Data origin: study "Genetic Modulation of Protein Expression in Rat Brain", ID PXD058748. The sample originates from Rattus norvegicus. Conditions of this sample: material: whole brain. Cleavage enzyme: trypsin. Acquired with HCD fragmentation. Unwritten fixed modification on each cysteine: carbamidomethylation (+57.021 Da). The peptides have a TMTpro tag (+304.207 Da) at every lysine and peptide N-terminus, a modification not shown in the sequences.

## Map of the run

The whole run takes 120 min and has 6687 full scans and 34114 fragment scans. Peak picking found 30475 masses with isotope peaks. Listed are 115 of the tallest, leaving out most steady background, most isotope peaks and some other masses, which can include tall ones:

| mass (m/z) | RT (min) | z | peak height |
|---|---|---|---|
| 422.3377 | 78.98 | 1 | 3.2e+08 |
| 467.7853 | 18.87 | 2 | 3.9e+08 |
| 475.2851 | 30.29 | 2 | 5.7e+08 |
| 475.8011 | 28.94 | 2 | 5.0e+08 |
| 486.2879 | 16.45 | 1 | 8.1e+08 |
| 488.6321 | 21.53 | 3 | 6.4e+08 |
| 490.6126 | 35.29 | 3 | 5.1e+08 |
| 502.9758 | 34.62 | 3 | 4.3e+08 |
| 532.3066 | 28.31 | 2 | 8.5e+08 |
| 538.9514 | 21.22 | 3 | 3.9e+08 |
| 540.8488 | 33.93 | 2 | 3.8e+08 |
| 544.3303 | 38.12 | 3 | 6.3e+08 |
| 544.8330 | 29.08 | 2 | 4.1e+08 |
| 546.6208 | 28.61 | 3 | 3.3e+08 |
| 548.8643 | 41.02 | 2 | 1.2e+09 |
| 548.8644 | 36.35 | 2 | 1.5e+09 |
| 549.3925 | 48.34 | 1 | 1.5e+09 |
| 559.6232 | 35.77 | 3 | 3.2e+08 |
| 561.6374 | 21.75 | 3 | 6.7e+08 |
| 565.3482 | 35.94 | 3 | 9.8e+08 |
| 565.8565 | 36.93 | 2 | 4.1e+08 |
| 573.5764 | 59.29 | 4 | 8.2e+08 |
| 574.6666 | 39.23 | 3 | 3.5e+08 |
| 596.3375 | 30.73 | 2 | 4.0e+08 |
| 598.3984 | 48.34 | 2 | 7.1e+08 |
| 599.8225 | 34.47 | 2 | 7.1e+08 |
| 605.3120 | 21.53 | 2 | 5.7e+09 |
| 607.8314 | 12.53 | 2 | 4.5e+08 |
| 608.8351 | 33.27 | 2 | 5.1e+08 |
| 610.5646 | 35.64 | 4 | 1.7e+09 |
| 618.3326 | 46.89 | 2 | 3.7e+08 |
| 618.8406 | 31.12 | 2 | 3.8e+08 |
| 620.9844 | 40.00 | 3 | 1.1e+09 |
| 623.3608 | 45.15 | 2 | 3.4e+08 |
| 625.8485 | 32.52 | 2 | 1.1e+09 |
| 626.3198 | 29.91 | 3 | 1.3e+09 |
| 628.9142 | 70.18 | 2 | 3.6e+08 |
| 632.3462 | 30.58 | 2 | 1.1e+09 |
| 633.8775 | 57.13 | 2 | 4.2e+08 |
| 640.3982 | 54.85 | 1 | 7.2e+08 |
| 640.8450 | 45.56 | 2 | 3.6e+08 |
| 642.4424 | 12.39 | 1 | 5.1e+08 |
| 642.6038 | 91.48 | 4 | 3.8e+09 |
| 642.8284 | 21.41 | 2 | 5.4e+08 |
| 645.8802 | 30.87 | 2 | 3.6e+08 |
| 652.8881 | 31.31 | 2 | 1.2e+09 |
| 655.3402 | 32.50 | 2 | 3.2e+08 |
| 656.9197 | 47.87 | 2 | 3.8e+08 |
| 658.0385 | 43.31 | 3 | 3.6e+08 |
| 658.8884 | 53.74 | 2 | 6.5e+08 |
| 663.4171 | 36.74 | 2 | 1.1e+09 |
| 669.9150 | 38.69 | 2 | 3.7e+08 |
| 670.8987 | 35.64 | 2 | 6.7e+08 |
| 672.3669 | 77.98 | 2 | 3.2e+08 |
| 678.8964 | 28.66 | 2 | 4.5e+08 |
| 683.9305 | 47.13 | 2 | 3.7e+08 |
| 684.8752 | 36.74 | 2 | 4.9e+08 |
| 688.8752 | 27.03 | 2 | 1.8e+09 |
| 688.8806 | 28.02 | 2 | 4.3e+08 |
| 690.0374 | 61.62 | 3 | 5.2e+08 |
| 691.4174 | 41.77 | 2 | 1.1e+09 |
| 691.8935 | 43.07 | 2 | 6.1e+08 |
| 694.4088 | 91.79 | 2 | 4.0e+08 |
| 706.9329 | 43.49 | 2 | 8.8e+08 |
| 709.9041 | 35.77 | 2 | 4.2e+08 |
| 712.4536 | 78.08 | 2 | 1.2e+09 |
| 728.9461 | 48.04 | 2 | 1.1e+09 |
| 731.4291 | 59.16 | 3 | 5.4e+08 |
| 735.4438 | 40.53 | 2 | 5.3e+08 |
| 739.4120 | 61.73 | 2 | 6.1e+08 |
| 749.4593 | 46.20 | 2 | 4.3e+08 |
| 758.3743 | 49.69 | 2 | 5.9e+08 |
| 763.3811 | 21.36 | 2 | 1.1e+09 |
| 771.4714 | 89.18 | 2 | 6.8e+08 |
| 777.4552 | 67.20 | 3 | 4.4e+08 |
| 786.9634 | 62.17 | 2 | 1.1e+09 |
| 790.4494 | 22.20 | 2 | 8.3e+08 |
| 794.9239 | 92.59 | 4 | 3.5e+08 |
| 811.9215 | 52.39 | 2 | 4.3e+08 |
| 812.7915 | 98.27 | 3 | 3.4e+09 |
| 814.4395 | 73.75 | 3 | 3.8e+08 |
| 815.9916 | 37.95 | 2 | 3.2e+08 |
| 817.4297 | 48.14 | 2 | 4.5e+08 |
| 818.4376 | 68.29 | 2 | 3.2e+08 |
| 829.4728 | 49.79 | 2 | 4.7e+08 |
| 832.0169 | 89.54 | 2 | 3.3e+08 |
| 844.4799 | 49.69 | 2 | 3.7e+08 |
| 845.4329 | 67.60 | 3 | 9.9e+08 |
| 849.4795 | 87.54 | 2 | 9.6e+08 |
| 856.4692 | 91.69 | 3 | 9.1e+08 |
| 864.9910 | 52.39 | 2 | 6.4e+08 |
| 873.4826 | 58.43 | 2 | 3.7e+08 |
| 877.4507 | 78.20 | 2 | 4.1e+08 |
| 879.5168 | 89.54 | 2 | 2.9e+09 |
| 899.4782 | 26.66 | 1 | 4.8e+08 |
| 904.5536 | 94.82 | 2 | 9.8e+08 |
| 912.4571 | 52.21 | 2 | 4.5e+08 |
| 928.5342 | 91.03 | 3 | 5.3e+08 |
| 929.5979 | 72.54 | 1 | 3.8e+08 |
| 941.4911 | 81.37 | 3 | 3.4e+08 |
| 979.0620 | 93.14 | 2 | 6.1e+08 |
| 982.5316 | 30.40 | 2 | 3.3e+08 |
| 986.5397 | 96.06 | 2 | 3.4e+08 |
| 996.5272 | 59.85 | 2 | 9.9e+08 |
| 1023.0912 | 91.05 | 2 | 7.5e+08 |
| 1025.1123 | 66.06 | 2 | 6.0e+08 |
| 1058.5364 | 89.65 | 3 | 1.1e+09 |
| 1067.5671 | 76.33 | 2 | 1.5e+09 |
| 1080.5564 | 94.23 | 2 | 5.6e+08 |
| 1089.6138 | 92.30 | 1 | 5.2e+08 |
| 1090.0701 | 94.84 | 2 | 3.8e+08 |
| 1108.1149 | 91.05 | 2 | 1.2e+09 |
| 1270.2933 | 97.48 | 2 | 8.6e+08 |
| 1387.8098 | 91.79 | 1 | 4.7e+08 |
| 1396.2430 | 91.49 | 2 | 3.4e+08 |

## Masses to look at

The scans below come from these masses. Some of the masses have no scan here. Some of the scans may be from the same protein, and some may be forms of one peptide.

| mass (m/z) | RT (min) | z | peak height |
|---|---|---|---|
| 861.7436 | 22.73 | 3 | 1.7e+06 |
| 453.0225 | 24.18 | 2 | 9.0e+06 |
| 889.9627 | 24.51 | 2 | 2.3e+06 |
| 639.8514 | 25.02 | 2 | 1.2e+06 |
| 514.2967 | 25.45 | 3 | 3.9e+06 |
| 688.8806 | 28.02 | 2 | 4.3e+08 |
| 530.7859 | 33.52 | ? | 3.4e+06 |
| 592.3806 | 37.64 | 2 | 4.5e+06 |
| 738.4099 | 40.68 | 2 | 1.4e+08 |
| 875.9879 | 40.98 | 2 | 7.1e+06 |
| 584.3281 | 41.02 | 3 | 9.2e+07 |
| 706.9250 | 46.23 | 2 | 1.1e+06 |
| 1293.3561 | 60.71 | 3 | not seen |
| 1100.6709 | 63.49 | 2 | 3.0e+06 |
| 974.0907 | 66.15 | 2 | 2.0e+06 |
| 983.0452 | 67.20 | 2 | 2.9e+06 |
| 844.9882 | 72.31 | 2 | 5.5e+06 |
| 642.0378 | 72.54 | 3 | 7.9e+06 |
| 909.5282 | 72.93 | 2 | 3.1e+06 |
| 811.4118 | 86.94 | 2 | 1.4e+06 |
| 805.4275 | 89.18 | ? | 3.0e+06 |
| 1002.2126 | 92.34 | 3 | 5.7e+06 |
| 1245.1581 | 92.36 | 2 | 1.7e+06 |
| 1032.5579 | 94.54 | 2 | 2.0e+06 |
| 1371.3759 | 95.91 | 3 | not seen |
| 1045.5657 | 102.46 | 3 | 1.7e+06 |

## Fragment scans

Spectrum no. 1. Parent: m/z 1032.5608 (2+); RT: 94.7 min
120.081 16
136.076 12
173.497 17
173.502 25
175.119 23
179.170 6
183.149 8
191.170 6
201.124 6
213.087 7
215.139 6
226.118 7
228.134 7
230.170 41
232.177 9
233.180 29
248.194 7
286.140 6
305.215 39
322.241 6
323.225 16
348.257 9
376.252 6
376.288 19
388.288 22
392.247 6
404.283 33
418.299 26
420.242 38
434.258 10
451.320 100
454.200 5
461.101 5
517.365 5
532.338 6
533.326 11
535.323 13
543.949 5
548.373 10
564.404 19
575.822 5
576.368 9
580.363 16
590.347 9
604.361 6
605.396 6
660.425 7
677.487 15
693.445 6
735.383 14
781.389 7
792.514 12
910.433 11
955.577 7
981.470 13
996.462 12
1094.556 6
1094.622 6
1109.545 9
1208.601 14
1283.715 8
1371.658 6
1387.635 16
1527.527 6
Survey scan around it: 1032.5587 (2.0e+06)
What each peak is: y1 at 451.320 | y2 at 564.404 | y3 at 677.487 | y4 at 792.514 | y5 at 955.577 | b1 at 420.242 | b2 at 533.326 | b4 at 735.383 | b6 at 996.462 | b7 at 1109.545 | b9 at 1387.635 | a1 at 392.247 | imm. Y at 136.076 | whole tag at 305.215
Best hit: DLSDCTLYDLLK
Match confidence: 0.99
Protein: Follistatin-like 5 (Fstl5, A0A096MK67)

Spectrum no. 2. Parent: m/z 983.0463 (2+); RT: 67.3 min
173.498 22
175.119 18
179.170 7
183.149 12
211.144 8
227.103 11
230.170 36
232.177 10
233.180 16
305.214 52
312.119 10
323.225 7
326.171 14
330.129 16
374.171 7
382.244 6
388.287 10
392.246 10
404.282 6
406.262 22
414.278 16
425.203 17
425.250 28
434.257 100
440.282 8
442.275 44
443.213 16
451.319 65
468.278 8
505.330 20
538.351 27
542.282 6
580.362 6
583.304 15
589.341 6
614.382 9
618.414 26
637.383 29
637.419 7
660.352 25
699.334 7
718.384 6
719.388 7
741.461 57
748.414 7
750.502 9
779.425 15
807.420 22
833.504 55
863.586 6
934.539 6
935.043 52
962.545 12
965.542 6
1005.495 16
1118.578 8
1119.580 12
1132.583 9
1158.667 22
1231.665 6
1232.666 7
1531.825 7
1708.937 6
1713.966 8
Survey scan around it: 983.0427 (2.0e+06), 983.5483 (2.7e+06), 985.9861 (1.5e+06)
What each peak is: y1 at 451.319 | y2 at 580.362 | y3 at 637.383 | y5 at 833.504 | y6 at 962.545 | y8 at 1158.667 | y11 at 1531.825 | b1 at 434.257 | b3 at 660.352 | b4 at 807.420 | b7 at 1132.583 | a1 at 406.262 | a4 at 779.425 | internal PVE at 326.171 | internal PEF at 374.171 | internal PEFPVE at 699.334 | whole tag at 305.214
Best hit: EPEFPVEPVGEK
Match confidence: 0.99
Protein: Rho-associated protein kinase 2 (Rock2, Q62868)

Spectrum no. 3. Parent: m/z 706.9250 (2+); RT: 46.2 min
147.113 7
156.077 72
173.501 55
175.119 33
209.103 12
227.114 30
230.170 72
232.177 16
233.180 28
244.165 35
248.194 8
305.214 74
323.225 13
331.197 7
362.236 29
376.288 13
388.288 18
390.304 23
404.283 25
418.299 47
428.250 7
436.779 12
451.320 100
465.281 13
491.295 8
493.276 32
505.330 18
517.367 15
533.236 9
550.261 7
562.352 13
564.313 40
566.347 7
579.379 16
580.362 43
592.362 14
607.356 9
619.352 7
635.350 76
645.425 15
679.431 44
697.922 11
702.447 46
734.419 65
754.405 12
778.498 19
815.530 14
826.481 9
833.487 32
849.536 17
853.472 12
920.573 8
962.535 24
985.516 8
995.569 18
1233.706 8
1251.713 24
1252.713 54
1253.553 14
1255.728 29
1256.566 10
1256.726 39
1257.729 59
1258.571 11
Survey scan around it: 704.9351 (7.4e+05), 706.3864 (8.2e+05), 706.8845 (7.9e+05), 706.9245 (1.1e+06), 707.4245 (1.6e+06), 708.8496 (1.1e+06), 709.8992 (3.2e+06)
What each peak is: y1 at 451.320 | y2 at 566.347 | y3 at 679.431 | y5 at 849.536 | y6 at 920.573 | b1 at 362.236 | b2 at 493.276 | b3 at 564.313 | b5 at 734.419 | b7 at 962.535 | a2 at 465.281 | precursor-H2O 2+ at 697.922 | whole tag at 305.214
Best hit: GMAGLLDK
Match confidence: 0.75
Protein: Dynein, axonemal, heavy chain 9 (Dnah9, A0A8I6A869), if the peptide is right

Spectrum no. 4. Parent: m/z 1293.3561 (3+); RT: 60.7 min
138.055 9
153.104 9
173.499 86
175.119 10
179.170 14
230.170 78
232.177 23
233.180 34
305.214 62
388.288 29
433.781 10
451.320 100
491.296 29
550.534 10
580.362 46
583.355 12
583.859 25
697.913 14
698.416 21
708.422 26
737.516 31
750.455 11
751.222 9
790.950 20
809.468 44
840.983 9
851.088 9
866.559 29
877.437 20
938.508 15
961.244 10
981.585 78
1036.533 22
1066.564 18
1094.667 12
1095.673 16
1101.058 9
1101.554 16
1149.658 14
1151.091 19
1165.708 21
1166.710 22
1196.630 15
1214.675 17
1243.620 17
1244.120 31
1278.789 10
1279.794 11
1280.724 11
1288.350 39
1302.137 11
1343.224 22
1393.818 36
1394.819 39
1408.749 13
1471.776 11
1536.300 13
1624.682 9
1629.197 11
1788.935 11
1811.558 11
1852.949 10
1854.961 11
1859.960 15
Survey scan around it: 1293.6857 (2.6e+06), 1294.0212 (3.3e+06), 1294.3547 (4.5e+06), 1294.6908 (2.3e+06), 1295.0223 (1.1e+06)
What each peak is: y1 at 451.320 | y2 at 580.362 | y3 at 708.422 | y4 at 809.468 | y5 at 938.508 | y6 at 1066.564 | y12 2+ at 1036.533 | y13 2+ at 1101.058 | y16 2+ at 1243.620 | b1 at 737.516 | b2 at 866.559 | b2 2+ at 433.781 | b3 at 981.585 | b3 2+ at 491.296 | b4 at 1094.667 | b5 at 1165.708 | b5 2+ at 583.355 | b6 at 1278.789 | whole tag at 305.214 | b4 isotope at 1095.673 | y13 2+ isotope at 1101.554 | b5 isotope at 1166.710 | y16 2+ isotope at 1244.120 | b6 isotope at 1279.794
Best hit: KEDIAINGEVEGKEEEEQETQEK
Match confidence: 0.99
Protein: Neurofilament medium polypeptide (Nefm, P12839)

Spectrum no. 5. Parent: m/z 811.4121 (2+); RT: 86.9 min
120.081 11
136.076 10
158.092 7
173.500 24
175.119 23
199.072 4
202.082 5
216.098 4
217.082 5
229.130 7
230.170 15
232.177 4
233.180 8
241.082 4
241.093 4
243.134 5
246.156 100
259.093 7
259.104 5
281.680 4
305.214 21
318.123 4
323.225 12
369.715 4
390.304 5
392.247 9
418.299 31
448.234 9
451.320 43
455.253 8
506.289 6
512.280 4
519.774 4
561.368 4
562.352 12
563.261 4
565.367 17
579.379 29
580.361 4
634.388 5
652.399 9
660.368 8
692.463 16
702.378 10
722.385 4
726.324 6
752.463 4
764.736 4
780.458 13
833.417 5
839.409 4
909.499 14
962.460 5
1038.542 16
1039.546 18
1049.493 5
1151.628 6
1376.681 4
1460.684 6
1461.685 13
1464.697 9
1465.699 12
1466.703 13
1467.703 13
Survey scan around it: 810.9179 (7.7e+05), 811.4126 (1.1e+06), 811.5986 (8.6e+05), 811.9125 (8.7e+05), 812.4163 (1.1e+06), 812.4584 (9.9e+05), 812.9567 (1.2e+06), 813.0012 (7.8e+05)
What each peak is: y1 at 175.119 | y2 at 246.156 | y6 at 660.368 | b1 at 392.247 | b3 at 702.378 | b4 at 833.417 | b5 at 962.460 | b6 at 1049.493 | b9 at 1376.681 | y1-NH3 at 158.092 | y2-NH3 at 229.130 | imm. F at 120.081 | imm. Y at 136.076 | whole tag at 305.214
Best hit: SYFMESLVDAR
Match confidence: 0.99
Protein: Liprin-alpha-3 (Ppfia3, Q91Z79)

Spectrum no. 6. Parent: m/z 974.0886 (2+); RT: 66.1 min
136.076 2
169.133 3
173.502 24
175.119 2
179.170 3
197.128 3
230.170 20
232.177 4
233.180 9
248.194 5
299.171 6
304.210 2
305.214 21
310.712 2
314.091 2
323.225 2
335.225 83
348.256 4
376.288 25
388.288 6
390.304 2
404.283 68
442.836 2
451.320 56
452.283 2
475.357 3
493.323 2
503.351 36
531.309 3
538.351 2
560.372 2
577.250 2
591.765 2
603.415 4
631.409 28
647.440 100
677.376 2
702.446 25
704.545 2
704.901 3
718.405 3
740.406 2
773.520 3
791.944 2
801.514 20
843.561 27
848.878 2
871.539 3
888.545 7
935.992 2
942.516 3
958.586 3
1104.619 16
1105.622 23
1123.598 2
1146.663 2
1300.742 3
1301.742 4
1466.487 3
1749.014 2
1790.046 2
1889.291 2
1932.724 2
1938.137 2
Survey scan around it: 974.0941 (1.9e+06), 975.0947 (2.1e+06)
What each peak is: y1 at 451.320 | y3 at 647.440 | y5 at 843.561 | y6 at 958.586 | y8 at 1146.663 | b1 at 404.283 | b2 at 503.351 | b3 at 631.409 | b4 at 702.446 | b5 at 801.514 | b6 at 888.545 | b8 at 1104.619 | b10 at 1300.742 | a1 at 376.288 | a2 at 475.357 | a3 at 603.415 | a5 at 773.520 | internal PV-CO at 169.133 | internal PV at 197.128 | internal VQA at 299.171 | whole tag at 305.214 | b10 isotope at 1301.742
Best hit: VVQAVSTDPVPVK
Match confidence: 0.99
Protein: Follistatin-like 5 (Fstl5, A0A096MK67)

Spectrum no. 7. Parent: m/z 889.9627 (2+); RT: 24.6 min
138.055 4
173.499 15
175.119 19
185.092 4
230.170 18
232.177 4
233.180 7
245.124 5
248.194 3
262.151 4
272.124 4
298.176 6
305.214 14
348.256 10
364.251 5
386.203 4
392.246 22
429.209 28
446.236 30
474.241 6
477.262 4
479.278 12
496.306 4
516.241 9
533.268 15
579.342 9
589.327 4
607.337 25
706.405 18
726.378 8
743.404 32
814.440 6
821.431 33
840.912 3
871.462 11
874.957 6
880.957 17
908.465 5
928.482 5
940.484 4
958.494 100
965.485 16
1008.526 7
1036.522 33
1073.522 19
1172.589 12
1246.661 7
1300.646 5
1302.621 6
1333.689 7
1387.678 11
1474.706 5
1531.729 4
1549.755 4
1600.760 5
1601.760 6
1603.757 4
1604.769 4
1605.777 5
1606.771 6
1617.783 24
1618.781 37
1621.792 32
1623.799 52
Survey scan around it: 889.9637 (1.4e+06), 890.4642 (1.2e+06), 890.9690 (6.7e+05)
What each peak is: y1 at 175.119 | y2 at 262.151 | y4 at 446.236 | y5 at 533.268 | y7 at 743.404 | y8 at 814.440 | y9 at 871.462 | y10 at 958.494 | y11 at 1073.522 | y12 at 1172.589 | y13 at 1300.646 | y14 at 1387.678 | b1 at 392.246 | b2 at 479.278 | b3 at 607.337 | b4 at 706.405 | b5 at 821.431 | b6 at 908.465 | b7 at 965.485 | b8 at 1036.522 | b10 at 1246.661 | b11 at 1333.689 | y2-NH3 at 245.124 | y4-NH3 at 429.209 | y5-NH3 at 516.241 | y7-NH3 at 726.378 | y10-H2O at 940.484 | b3-H2O at 589.327 | a1 at 364.251 | a3 at 579.342 | a8 at 1008.526 | precursor-H2O 2+ at 880.957 | internal SP at 185.092 | internal SPS at 272.124 | internal PLS at 298.176 | whole tag at 305.214
Best hit: SSQVDSGAPLSPSSR
Match confidence: 0.99
Protein: ubiquitinyl hydrolase 1 (Usp31, D3ZU27)

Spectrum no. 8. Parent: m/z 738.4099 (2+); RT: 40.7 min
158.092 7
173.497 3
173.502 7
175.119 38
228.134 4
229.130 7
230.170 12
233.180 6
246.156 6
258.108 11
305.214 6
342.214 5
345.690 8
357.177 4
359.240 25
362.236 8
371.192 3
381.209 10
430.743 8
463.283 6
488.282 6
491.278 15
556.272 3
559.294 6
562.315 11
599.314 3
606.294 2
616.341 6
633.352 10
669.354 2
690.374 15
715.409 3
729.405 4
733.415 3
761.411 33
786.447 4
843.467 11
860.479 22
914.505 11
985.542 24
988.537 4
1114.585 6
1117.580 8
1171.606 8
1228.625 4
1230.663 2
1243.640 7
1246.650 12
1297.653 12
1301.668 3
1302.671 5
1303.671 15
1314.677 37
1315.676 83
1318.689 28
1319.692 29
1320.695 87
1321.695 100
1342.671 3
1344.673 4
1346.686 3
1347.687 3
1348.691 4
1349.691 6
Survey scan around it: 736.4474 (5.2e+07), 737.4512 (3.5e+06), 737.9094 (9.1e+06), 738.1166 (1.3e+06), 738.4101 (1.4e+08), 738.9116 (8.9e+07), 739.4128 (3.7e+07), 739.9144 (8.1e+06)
What each peak is: y1 at 175.119 | y2 at 246.156 | y3 at 359.240 | y4 at 488.282 | y5 at 616.341 | y6 at 715.409 | y7 at 786.447 | y8 at 843.467 | y9 at 914.505 | y10 at 985.542 | y11 at 1114.585 | b1 at 362.236 | b2 at 491.278 | b3 at 562.315 | b4 at 633.352 | b5 at 690.374 | b6 at 761.411 | b7 at 860.479 | b8 at 988.537 | b9 at 1117.580 | b10 at 1230.663 | y1-NH3 at 158.092 | y2-NH3 at 229.130 | y3-NH3 at 342.214 | y5-NH3 at 599.314 | a2 at 463.283 | a6 at 733.415 | precursor-H2O 2+ at 729.405 | internal GAV at 228.134 | internal VQE at 357.177 | internal QEL at 371.192 | whole tag at 305.214
Best hit: GEAAGAVQELAR
Match confidence: 0.99
Protein: ProSAAS (Pcsk1n, Q9QXU9)

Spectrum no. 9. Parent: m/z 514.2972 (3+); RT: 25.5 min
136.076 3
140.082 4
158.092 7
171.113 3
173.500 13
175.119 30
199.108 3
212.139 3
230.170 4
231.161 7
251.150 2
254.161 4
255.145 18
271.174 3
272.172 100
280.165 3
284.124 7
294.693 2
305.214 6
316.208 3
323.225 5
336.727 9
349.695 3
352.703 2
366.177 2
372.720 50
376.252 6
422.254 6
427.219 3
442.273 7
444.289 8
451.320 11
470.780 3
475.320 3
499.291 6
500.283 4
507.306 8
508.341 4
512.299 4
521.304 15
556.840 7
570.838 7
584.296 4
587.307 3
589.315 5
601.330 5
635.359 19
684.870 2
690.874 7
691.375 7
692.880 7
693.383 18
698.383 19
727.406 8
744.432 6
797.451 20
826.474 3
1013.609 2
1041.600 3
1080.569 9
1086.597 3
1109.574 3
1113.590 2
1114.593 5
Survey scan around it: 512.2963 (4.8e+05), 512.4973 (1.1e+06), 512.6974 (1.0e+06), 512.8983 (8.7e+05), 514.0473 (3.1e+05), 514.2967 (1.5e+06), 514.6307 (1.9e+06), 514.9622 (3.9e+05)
What each peak is: y1 at 175.119 | y2 at 272.172 | y4 at 500.283 | y5 at 601.330 | y6 at 698.383 | y6 2+ at 349.695 | y7 at 797.451 | y10 at 1080.569 | b1 2+ at 231.161 | b4 at 744.432 | b4 2+ at 372.720 | b5 2+ at 422.254 | b6 2+ at 470.780 | b7 at 1041.600 | b7 2+ at 521.304 | b8 2+ at 570.838 | b9 2+ at 635.359 | y1-NH3 at 158.092 | y2-H2O at 254.161 | y2-NH3 at 255.145 | b2-NH3 2+ at 271.174 | b4-NH3 at 727.406 | b5-NH3 at 826.474 | b7-H2O 2+ at 512.299 | a7 at 1013.609 | internal PT-CO at 171.113 | internal PT at 199.108 | internal PAD at 284.124 | internal PTVE at 427.219 | whole tag at 305.214
Best hit: RPADVPTVEPR
Match confidence: 0.99
Protein: Capping protein inhibiting regulator of actin dynamics (Cracd, A0ABK0LCY4)

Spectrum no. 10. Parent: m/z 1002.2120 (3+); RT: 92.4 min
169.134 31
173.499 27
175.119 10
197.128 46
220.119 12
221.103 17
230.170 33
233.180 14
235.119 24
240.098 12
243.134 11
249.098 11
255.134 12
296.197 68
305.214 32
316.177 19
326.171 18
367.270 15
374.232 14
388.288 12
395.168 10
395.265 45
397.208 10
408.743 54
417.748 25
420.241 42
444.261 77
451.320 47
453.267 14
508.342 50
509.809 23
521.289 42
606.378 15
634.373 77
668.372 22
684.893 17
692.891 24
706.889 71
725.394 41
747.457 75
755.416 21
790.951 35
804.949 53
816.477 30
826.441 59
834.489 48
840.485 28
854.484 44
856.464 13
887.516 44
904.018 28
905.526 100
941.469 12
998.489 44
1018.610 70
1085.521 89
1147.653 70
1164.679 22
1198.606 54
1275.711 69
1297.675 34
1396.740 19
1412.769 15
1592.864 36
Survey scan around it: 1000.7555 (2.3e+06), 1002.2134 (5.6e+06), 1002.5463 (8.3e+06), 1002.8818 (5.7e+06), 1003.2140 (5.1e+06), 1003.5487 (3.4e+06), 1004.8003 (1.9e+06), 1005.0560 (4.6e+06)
What each peak is: y1 at 451.320 | y2 at 508.342 | y3 at 668.372 | y4 at 725.394 | y5 at 826.441 | y6 at 941.469 | y7 at 998.489 | y8 at 1085.521 | y9 at 1198.606 | y10 at 1297.675 | y11 at 1396.740 | y13 at 1592.864 | b1 at 420.241 | b2 at 521.289 | b3 at 634.373 | b4 at 747.457 | b5 at 834.489 | b6 at 905.526 | b7 at 1018.610 | b8 at 1147.653 | b9 at 1275.711 | b10 at 1412.769 | b10 2+ at 706.889 | b11 2+ at 755.416 | b12 2+ at 804.949 | b13 2+ at 854.484 | b14 2+ at 904.018 | y14-H2O 2+ at 856.464 | b5-H2O at 816.477 | b6-H2O at 887.516 | a3 at 606.378 | internal PV-CO at 169.134 | internal PV at 197.128 | internal HP at 235.119 | internal IE at 243.134 | internal PVV at 296.197 | internal EQH at 395.168 | internal PVVV at 395.265 | whole tag at 305.214
Best hit: DTILSAIEQHPVVVISGDTGCGK
Match confidence: 0.99
Protein: ATP-dependent RNA helicase DHX30 (Dhx30, Q5BJS0)

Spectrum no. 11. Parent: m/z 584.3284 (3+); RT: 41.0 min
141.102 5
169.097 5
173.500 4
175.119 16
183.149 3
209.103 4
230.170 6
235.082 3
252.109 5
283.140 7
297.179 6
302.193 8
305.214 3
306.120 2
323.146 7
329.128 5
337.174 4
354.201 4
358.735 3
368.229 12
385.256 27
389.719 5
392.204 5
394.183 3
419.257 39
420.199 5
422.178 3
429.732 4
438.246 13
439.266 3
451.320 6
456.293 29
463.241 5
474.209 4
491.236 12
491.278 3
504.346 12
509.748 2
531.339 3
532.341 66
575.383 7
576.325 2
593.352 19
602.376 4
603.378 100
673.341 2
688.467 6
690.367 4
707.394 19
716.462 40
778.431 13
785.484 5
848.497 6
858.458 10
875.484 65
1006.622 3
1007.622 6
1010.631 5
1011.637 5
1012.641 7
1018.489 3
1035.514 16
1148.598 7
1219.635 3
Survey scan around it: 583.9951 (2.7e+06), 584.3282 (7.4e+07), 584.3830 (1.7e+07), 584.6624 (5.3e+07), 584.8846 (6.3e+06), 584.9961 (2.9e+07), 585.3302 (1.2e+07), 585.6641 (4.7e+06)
What each peak is: y1 at 175.119 | y3 at 385.256 | y4 at 456.293 | y5 at 593.352 | y5 2+ at 297.179 | y6 at 707.394 | y6 2+ at 354.201 | y7 at 778.431 | y7 2+ at 389.719 | y8 at 875.484 | y8 2+ at 438.246 | y9 at 1035.514 | y10 at 1148.598 | y11 at 1219.635 | b1 at 419.257 | b2 at 532.341 | b3 at 603.378 | b4 at 716.462 | y3-NH3 at 368.229 | y4-NH3 at 439.266 | y5-NH3 at 576.325 | y6-NH3 at 690.367 | y8-NH3 at 858.458 | y8-NH3 2+ at 429.732 | y9-NH3 at 1018.489 | y9-NH3 2+ at 509.748 | a2 at 504.346 | a3 at 575.383 | a4 at 688.467 | internal PA-CO at 141.102 | internal PA at 169.097 | internal HA at 209.103 | internal NH at 252.109 | internal PAN at 283.140 | internal ANH at 323.146 | internal CPA at 329.128 | internal ANHA at 394.183 | internal PANH at 420.199 | internal PANHA at 491.236 | whole tag at 305.214
Best hit: NLALCPANHAPLR
Match confidence: 0.99
Protein: Catenin beta-1 (Ctnnb1, Q9WU82)

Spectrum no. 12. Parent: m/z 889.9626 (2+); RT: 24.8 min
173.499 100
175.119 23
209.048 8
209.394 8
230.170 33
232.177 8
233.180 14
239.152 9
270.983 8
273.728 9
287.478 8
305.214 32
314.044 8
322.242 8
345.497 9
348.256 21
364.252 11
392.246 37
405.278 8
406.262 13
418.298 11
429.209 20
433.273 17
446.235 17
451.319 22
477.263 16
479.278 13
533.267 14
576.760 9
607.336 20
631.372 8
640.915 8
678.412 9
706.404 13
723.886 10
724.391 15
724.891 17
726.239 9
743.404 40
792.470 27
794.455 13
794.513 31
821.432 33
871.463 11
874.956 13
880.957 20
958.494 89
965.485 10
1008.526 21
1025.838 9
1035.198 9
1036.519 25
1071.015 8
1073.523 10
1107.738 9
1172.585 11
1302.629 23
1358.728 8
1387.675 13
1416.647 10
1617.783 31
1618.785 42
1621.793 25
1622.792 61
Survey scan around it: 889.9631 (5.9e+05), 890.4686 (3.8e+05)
The same precursor as scan 7 and at about the same time. The peaks in common include that scan's y4, y5, y7, y9, y10, y11, y12 and y14.
What each peak is: y1 at 175.119 | y4 at 446.235 | y5 at 533.267 | y7 at 743.404 | y9 at 871.463 | y10 at 958.494 | y11 at 1073.523 | y12 at 1172.585 | y14 at 1387.675 | b1 at 392.246 | b2 at 479.278 | b3 at 607.336 | b4 at 706.404 | b5 at 821.432 | b7 at 965.485 | b8 at 1036.519 | y4-NH3 at 429.209 | a1 at 364.252 | a4 at 678.412 | a8 at 1008.526 | precursor-H2O 2+ at 880.957 | whole tag at 305.214
Best hit: SSQVDSGAPLSPSSR
Match confidence: 0.99
Protein: ubiquitinyl hydrolase 1 (Usp31, D3ZU27)

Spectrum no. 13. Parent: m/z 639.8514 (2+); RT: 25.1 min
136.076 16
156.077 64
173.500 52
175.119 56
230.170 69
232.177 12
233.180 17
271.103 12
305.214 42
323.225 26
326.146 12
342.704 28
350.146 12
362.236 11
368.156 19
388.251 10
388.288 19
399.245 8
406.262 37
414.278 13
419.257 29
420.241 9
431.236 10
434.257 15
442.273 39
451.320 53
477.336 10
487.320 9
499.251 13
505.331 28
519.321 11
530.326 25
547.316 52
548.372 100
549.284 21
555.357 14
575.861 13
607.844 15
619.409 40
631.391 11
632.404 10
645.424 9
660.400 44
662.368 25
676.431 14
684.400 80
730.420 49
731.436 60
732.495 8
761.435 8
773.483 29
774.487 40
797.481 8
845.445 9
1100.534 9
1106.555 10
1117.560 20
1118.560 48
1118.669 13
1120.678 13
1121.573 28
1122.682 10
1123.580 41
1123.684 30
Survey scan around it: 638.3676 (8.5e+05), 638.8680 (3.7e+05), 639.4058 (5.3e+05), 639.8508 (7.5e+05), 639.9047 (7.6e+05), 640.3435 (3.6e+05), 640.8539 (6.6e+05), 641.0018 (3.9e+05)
What each peak is: y1 at 175.119 | y4 at 431.236 | y7 at 730.420 | y8 at 845.445 | b1 at 434.257 | b2 at 549.284 | b3 at 662.368 | b4 at 761.435 | a1 at 406.262 | whole tag at 305.214
Best hit: EDLVSAGQR
Match confidence: 0.90
Protein: Capping protein inhibiting regulator of actin dynamics (Cracd, A0ABK0LCY4)

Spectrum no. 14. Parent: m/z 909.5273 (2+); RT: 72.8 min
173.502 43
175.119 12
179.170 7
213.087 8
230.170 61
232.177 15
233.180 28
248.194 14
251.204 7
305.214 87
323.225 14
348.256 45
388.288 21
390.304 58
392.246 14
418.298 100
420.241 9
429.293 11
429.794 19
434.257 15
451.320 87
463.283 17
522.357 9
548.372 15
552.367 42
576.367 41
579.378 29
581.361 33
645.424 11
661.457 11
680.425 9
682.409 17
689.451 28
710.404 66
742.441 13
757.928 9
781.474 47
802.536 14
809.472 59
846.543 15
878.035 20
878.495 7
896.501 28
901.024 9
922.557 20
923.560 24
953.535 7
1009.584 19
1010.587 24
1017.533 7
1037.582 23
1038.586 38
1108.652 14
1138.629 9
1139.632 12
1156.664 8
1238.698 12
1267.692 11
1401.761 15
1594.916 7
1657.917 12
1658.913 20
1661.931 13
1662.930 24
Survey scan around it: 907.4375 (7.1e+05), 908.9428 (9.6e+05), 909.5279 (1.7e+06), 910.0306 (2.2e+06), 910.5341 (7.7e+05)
What each peak is: y1 at 451.320 | y2 at 552.367 | y3 at 680.425 | y4 at 781.474 | y5 at 896.501 | y6 at 1009.584 | y7 at 1108.652 | b1 at 418.298 | b2 at 581.361 | b3 at 710.404 | b4 at 809.472 | b5 at 922.557 | b6 at 1037.582 | b7 at 1138.629 | y5-H2O at 878.495 | a1 at 390.304 | a3 at 682.409 | precursor-NH3 2+ at 901.024 | whole tag at 305.214 | y6 isotope at 1010.587 | b7 isotope at 1139.632
Best hit: LYEVIDTQTK
Match confidence: 0.99
Protein: SNF-related serine/threonine-protein kinase (Snrk, Q63553)

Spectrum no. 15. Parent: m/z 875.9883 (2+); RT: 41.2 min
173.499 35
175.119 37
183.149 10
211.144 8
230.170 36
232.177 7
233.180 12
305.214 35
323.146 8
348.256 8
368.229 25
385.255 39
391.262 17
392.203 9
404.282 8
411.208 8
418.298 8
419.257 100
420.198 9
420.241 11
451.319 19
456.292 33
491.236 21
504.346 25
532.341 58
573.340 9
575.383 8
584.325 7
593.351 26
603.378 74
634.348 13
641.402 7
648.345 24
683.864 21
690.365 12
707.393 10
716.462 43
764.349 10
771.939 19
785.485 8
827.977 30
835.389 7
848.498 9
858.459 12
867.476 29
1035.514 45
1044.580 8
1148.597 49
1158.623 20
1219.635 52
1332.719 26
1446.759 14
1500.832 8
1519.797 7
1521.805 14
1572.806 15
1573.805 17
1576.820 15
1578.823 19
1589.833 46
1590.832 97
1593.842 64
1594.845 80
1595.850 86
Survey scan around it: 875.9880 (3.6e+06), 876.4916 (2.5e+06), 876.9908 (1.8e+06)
Same neutral mass as scan 11, at another charge and at about the same time. Recurring here: that scan's y1, y3, y4, y5, y6, y9, y10 and y11.
What each peak is: y1 at 175.119 | y3 at 385.255 | y4 at 456.292 | y5 at 593.351 | y6 at 707.393 | y9 at 1035.514 | y10 at 1148.597 | y11 at 1219.635 | y12 at 1332.719 | b1 at 419.257 | b2 at 532.341 | b3 at 603.378 | b4 at 716.462 | b7 at 1044.580 | b8 at 1158.623 | b9 2+ at 648.345 | b10 2+ at 683.864 | y3-NH3 at 368.229 | y6-NH3 at 690.365 | y8-NH3 at 858.459 | b11-NH3 at 1446.759 | a1 at 391.262 | a2 at 504.346 | a3 at 575.383 | precursor-NH3 2+ at 867.476 | internal PL-CO at 183.149 | internal PL at 211.144 | internal ANH at 323.146 | internal PANH at 420.198 | internal PANHA at 491.236 | whole tag at 305.214
Best hit: NLALCPANHAPLR
Match confidence: 0.99
Protein: Catenin beta-1 (Ctnnb1, Q9WU82)

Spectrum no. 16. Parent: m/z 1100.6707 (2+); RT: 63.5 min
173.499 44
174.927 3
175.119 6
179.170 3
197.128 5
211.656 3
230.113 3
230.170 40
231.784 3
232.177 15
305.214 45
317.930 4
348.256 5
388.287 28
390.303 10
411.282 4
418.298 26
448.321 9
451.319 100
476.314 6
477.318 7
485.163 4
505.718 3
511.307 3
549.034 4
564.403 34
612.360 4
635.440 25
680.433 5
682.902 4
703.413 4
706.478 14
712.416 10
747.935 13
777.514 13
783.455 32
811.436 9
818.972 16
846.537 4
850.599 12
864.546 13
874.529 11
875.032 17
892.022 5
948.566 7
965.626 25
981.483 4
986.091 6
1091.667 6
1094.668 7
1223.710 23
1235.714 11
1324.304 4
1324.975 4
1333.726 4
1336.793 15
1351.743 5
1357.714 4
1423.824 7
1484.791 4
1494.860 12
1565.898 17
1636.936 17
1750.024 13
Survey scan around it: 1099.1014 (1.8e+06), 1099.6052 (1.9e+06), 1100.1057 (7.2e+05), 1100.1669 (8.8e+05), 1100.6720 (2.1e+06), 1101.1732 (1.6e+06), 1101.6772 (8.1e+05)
What each peak is: y1 at 451.319 | y2 at 564.403 | y3 at 635.440 | y4 at 706.478 | y5 at 777.514 | y6 at 864.546 | y9 at 1235.714 | y11 2+ at 892.022 | b1 at 418.298 | b2 at 850.599 | b3 at 965.626 | b4 at 1094.668 | b5 at 1223.710 | b6 at 1336.793 | b7 at 1423.824 | b7 2+ at 712.416 | b8 at 1494.860 | b8 2+ at 747.935 | b9 at 1565.898 | b9 2+ at 783.455 | b10 at 1636.936 | b10 2+ at 818.972 | b11 at 1750.024 | y6-H2O at 846.537 | y10-NH3 at 1333.726 | b7-H2O 2+ at 703.413 | a1 at 390.303 | precursor-H2O 2+ at 1091.667 | internal SAA at 230.113 | whole tag at 305.214
Best hit: LKDEEISAAAIK
Match confidence: 0.99
Protein: Rho-associated protein kinase 2 (Rock2, Q62868)

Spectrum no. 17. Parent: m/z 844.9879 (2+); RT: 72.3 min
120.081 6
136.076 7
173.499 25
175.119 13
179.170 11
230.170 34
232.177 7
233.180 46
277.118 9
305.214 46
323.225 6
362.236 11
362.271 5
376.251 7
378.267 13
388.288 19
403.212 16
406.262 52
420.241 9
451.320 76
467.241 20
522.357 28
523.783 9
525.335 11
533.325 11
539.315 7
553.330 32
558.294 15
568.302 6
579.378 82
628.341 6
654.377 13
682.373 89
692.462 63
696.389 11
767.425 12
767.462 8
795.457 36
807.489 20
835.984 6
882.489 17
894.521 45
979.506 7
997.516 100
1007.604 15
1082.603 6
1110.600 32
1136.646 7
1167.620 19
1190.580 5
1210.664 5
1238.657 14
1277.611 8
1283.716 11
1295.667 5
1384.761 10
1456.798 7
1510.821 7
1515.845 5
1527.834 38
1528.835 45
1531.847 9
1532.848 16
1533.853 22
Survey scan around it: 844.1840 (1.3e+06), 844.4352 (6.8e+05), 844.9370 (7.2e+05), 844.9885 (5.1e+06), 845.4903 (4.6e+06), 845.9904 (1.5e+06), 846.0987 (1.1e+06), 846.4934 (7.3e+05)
What each peak is: y1 at 451.320 | y2 at 522.357 | y3 at 579.378 | y4 at 692.462 | y5 at 807.489 | y6 at 894.521 | y7 at 1007.604 | y8 at 1136.646 | y9 at 1283.716 | b1 at 406.262 | b2 at 553.330 | b3 at 682.373 | b4 at 795.457 | b5 at 882.489 | b6 at 997.516 | b7 at 1110.600 | b8 at 1167.620 | b9 at 1238.657 | b6-H2O at 979.506 | a1 at 378.267 | a2 at 525.335 | a3 at 654.377 | a4 at 767.462 | a7 at 1082.603 | a9 at 1210.664 | precursor-H2O 2+ at 835.984 | internal FE at 277.118 | imm. F at 120.081 | whole tag at 305.214
Best hit: TFEISDIGAK
Match confidence: 0.99
Protein: Cochlin (Coch, A0ABK0LJ20)

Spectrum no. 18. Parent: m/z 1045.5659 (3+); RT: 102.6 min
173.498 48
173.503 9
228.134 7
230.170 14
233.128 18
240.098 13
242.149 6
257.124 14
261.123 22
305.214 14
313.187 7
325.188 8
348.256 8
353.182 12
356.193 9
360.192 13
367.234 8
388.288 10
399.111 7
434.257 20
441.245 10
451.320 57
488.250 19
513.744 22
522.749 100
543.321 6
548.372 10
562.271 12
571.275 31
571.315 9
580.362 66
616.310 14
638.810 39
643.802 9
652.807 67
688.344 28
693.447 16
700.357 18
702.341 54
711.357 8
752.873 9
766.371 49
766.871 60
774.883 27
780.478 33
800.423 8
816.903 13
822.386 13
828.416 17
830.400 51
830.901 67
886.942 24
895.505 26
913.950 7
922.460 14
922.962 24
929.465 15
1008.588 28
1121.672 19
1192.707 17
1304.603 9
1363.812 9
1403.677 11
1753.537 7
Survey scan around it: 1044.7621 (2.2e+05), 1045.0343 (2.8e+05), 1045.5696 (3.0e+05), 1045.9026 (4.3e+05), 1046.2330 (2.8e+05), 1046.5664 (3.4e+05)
What each peak is: y1 at 451.320 | y2 at 580.362 | y3 at 693.447 | y4 at 780.478 | y5 at 895.505 | y6 at 1008.588 | y7 at 1121.672 | y8 at 1192.707 | b1 at 434.257 | b2 at 571.315 | b3 at 700.357 | b4 at 828.416 | b5 at 929.465 | b6 2+ at 522.749 | b7 2+ at 571.275 | b8 at 1304.603 | b8 2+ at 652.807 | b9 at 1403.677 | b9 2+ at 702.341 | b10 2+ at 766.371 | b11 2+ at 830.400 | b12 2+ at 886.942 | b13 2+ at 922.460 | b6-H2O 2+ at 513.744 | b7-H2O 2+ at 562.271 | b8-H2O 2+ at 643.802 | b13-NH3 2+ at 913.950 | a2 at 543.321 | a4 at 800.423 | internal VQ at 228.134 | internal PY-CO at 233.128 | internal QI at 242.149 | internal QQ at 257.124 | internal PY at 261.123 | internal QIA at 313.187 | internal VQQ at 356.193 | internal PYV at 360.192 | internal QQIA at 441.245 | internal PYVQ at 488.250 | internal PYVQQ at 616.310 | whole tag at 305.214 | b10 2+ isotope at 766.871 | b11 2+ isotope at 830.901 | b13 2+ isotope at 922.962
Best hit: EHEQTDPYVQQIAVAILDSLEK
Match confidence: 0.99
Protein: Zyg-11 family member B, cell cycle regulator (Zyg11b, F1M8P2)

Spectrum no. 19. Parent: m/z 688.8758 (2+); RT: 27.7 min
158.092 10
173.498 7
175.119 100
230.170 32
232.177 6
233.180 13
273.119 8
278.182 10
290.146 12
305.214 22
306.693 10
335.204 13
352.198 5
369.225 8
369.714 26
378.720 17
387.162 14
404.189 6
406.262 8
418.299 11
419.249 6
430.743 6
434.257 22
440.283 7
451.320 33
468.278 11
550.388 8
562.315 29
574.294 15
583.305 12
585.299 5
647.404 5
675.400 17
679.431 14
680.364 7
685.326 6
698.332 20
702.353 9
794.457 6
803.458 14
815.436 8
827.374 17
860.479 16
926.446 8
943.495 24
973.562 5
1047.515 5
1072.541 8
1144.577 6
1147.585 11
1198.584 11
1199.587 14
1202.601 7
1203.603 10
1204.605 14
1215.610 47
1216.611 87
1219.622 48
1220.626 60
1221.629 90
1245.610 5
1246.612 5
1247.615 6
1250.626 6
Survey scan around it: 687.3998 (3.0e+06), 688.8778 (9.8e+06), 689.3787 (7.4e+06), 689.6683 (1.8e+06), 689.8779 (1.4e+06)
What each peak is: y1 at 175.119 | y2 at 290.146 | y3 at 404.189 | y5 at 574.294 | y6 at 702.353 | y7 at 815.436 | y8 at 943.495 | b1 at 434.257 | b2 at 562.315 | b3 at 675.400 | b4 at 803.458 | b5 at 860.479 | b6 at 973.562 | y1-NH3 at 158.092 | y2-NH3 at 273.119 | y3-NH3 at 387.162 | y6-NH3 at 685.326 | a1 at 406.262 | a3 at 647.404 | precursor-NH3 2+ at 680.364 | whole tag at 305.214
Best hit: EQLQGLNDR
Match confidence: 0.99
Protein: Neurofilament medium polypeptide (Nefm, P12839) (or a close relative)

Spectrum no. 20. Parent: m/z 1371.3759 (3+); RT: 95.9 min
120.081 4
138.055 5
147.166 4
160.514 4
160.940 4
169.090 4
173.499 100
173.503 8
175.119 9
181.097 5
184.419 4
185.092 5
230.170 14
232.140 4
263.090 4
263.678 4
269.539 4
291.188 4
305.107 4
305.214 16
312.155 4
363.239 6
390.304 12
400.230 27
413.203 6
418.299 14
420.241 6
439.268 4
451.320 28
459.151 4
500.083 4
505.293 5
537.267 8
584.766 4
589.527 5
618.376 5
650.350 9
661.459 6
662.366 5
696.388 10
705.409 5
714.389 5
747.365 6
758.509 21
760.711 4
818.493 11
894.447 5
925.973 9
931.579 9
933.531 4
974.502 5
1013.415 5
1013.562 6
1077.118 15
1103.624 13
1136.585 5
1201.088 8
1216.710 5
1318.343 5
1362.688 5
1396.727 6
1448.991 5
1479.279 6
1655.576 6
What each peak is: y1 at 175.119 | y2 at 232.140 | y4 at 400.230 | y7 at 714.389 | y17 2+ at 925.973 | y18 2+ at 974.502 | b2 at 505.293 | b3 at 618.376 | b4 at 705.409 | b5 at 818.493 | b6 at 931.579 | b8 at 1103.624 | b9 at 1216.710 | internal PVD at 312.155 | whole tag at 305.214
Best hit: EALSIIGDINTTTVSTPM(+15.99)PPPVDDSWLQVQSVPAGR
Match confidence: 0.90
Protein: Dynamin-1 (Dnm1, P21575)

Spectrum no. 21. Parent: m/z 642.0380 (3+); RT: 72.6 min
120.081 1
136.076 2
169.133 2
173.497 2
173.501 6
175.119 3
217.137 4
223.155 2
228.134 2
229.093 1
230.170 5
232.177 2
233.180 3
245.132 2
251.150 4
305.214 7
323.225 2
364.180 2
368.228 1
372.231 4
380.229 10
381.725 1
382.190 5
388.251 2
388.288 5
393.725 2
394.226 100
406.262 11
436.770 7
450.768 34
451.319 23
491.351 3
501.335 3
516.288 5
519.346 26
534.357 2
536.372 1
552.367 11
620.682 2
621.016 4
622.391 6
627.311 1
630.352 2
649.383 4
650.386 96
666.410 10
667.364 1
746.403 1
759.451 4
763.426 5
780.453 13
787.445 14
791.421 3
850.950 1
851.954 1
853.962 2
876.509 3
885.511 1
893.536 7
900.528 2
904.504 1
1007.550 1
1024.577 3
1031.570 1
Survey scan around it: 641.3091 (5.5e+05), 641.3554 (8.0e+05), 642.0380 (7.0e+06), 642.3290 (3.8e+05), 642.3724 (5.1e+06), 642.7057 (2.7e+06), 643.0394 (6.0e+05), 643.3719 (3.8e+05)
What each peak is: y1 at 451.319 | y2 at 552.367 | y3 at 666.410 | y4 at 780.453 | y5 at 893.536 | y6 at 1024.577 | b1 at 406.262 | b2 at 519.346 | b3 at 650.386 | b4 at 787.445 | b4 2+ at 394.226 | b5 at 900.528 | b5 2+ at 450.768 | b6 at 1031.570 | b6 2+ at 516.288 | y2-H2O at 534.357 | y3-NH3 at 649.383 | y4-NH3 at 763.426 | y4-H2O 2+ at 381.725 | y5-NH3 at 876.509 | y6-NH3 at 1007.550 | b2-H2O at 501.335 | a2 at 491.351 | a3 at 622.391 | a4 at 759.451 | internal IM-CO at 217.137 | internal HL-CO at 223.155 | internal IN at 228.134 | internal NN at 229.093 | internal IM at 245.132 | internal HL at 251.150 | internal IMH at 382.190 | whole tag at 305.214
Best hit: TIMHLMINNTK
Match confidence: 0.99
Protein: Dynamin-1 (Dnm1, P21575) (or a close relative)

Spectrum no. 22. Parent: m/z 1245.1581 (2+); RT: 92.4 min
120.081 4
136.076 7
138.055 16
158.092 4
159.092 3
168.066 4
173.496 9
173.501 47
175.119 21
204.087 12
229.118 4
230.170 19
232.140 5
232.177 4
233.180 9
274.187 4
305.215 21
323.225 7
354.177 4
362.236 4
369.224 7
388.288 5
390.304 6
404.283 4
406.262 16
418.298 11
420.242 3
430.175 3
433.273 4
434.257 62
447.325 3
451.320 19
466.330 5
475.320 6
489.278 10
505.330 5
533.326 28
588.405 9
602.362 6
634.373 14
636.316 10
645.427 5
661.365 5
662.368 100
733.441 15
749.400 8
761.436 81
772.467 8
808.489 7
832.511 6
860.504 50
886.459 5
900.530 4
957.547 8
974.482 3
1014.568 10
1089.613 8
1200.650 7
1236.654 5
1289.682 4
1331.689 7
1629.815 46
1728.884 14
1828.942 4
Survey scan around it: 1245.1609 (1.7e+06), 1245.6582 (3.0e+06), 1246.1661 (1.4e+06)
What each peak is: y1 at 175.119 | y2 at 274.187 | y5 at 489.278 | y6 at 602.362 | y8 at 772.467 | y9 at 900.530 | y11 at 1014.568 | y12 at 1200.650 | y13 at 1331.689 | y16 at 1629.815 | y17 at 1728.884 | b1 at 434.257 | b2 at 533.326 | b3 at 662.368 | b4 at 761.436 | b5 at 860.504 | b9 at 1289.682 | y1-NH3 at 158.092 | a1 at 406.262 | a2 at 505.330 | a3 at 634.373 | a4 at 733.441 | a5 at 832.511 | precursor-NH3 2+ at 1236.654 | internal VE at 229.118 | internal PSNM at 430.175 | imm. W at 159.092 | whole tag at 305.215
Best hit: EVEVVPSNMWGGQGLLGASVR
Match confidence: 0.99
Protein: Golgi reassembly-stacking protein 1 (Gorasp1, O35254)

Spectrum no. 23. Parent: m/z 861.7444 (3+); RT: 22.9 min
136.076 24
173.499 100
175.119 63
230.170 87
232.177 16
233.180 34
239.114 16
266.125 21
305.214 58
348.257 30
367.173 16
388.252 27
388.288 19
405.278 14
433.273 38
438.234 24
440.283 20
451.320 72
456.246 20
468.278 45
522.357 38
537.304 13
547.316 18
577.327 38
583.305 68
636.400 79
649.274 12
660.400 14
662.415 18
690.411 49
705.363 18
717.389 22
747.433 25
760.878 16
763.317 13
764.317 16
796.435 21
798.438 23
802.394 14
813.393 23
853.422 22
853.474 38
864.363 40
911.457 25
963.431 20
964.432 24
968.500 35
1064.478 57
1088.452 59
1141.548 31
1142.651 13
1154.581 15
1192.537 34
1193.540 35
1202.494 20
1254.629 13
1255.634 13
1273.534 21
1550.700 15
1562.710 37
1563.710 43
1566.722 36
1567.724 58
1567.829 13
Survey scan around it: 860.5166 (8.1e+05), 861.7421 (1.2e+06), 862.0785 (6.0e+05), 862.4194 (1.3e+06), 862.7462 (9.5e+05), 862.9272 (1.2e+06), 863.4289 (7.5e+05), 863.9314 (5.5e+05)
What each peak is: y1 at 175.119 | y5 at 649.274 | y6 at 763.317 | y7 at 864.363 | y8 at 963.431 | y9 at 1064.478 | y10 at 1192.537 | b1 at 433.273 | b3 at 577.327 | b4 at 690.411 | b5 at 853.474 | b6 at 968.500 | b9 at 1254.629 | b12-NH3 2+ at 802.394 | a1 at 405.278 | a4 at 662.415 | internal QTH at 367.173 | imm. Y at 136.076 | whole tag at 305.214 | y8 isotope at 964.432 | y10 isotope at 1193.540 | b9 isotope at 1255.634
Best hit: QSGLYDGQTHQTVTNCAQDR
Match confidence: 0.99
Protein: Formin-binding protein 1 (Fnbp1, Q8R511)

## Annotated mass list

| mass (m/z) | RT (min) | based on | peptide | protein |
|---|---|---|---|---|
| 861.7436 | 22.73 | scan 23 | QSGLYDGQTHQTVTNCAQDR | Fnbp1 |
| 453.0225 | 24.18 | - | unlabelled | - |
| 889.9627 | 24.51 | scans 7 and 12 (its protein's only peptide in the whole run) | SSQVDSGAPLSPSSR | Usp31 (rests on one peptide) |
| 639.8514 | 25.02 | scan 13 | EDLVSAGQR | Cracd |
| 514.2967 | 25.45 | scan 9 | RPADVPTVEPR | Cracd |
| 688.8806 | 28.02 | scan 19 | EQLQGLNDR | Nefm (or a close relative) |
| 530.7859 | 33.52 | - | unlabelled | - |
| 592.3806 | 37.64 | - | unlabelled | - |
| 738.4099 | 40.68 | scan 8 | GEAAGAVQELAR | Pcsk1n |
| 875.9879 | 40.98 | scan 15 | NLALCPANHAPLR | Ctnnb1 |
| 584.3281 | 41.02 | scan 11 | NLALCPANHAPLR | Ctnnb1 |
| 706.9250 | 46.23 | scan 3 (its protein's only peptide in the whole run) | GMAGLLDK (uncertain) | Dnah9, if the peptide is right (rests on one peptide) |
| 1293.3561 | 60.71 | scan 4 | KEDIAINGEVEGKEEEEQETQEK | Nefm |
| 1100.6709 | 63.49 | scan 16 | LKDEEISAAAIK | Rock2 |
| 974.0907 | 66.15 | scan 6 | VVQAVSTDPVPVK | Fstl5 |
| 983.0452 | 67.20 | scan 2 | EPEFPVEPVGEK | Rock2 |
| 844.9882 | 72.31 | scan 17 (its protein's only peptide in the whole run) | TFEISDIGAK | Coch (rests on one peptide) |
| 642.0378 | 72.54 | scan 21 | TIMHLMINNTK | Dnm1 (or a close relative) |
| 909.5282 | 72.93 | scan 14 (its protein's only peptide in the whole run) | LYEVIDTQTK | Snrk (rests on one peptide) |
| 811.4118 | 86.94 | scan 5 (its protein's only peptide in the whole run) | SYFMESLVDAR | Ppfia3 (rests on one peptide) |
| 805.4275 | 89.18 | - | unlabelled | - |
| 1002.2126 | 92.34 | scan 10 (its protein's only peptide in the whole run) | DTILSAIEQHPVVVISGDTGCGK | Dhx30 (rests on one peptide) |
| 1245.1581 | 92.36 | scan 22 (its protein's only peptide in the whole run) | EVEVVPSNMWGGQGLLGASVR | Gorasp1 (rests on one peptide) |
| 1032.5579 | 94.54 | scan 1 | DLSDCTLYDLLK | Fstl5 |
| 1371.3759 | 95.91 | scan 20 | EALSIIGDINTTTVSTPM(+15.99)PPPVDDSWLQVQSVPAGR | Dnm1 |
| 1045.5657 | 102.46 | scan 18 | EHEQTDPYVQQIAVAILDSLEK | Zyg11b |

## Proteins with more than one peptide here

- Scans 1 and 6: 2 peptides of Follistatin-like 5 (Fstl5, A0A096MK67). These scans cover residues 212-223 and 534-546 of its 847 residues.
- Scans 2 and 16: 2 peptides of Rho-associated protein kinase 2 (Rock2, Q62868). These scans cover residues 1006-1017 and 1241-1252 of its 1388 residues.
- Scans 4 and 19: 2 peptides of Neurofilament medium polypeptide (Nefm, P12839). These scans cover residues 102-110 and 727-749 of its 846 residues. 1 of the peptides could also come from a close relative.
- Scans 9 and 13: 2 peptides of Capping protein inhibiting regulator of actin dynamics (Cracd, A0ABK0LCY4). These scans cover residues 555-563 and 742-752 of its 1336 residues.
- Scans 20 and 21: 2 peptides of Dynamin-1 (Dnm1, P21575). These scans cover residues 684-694 and 737-772 of its 864 residues. 1 of the peptides could also come from a close relative.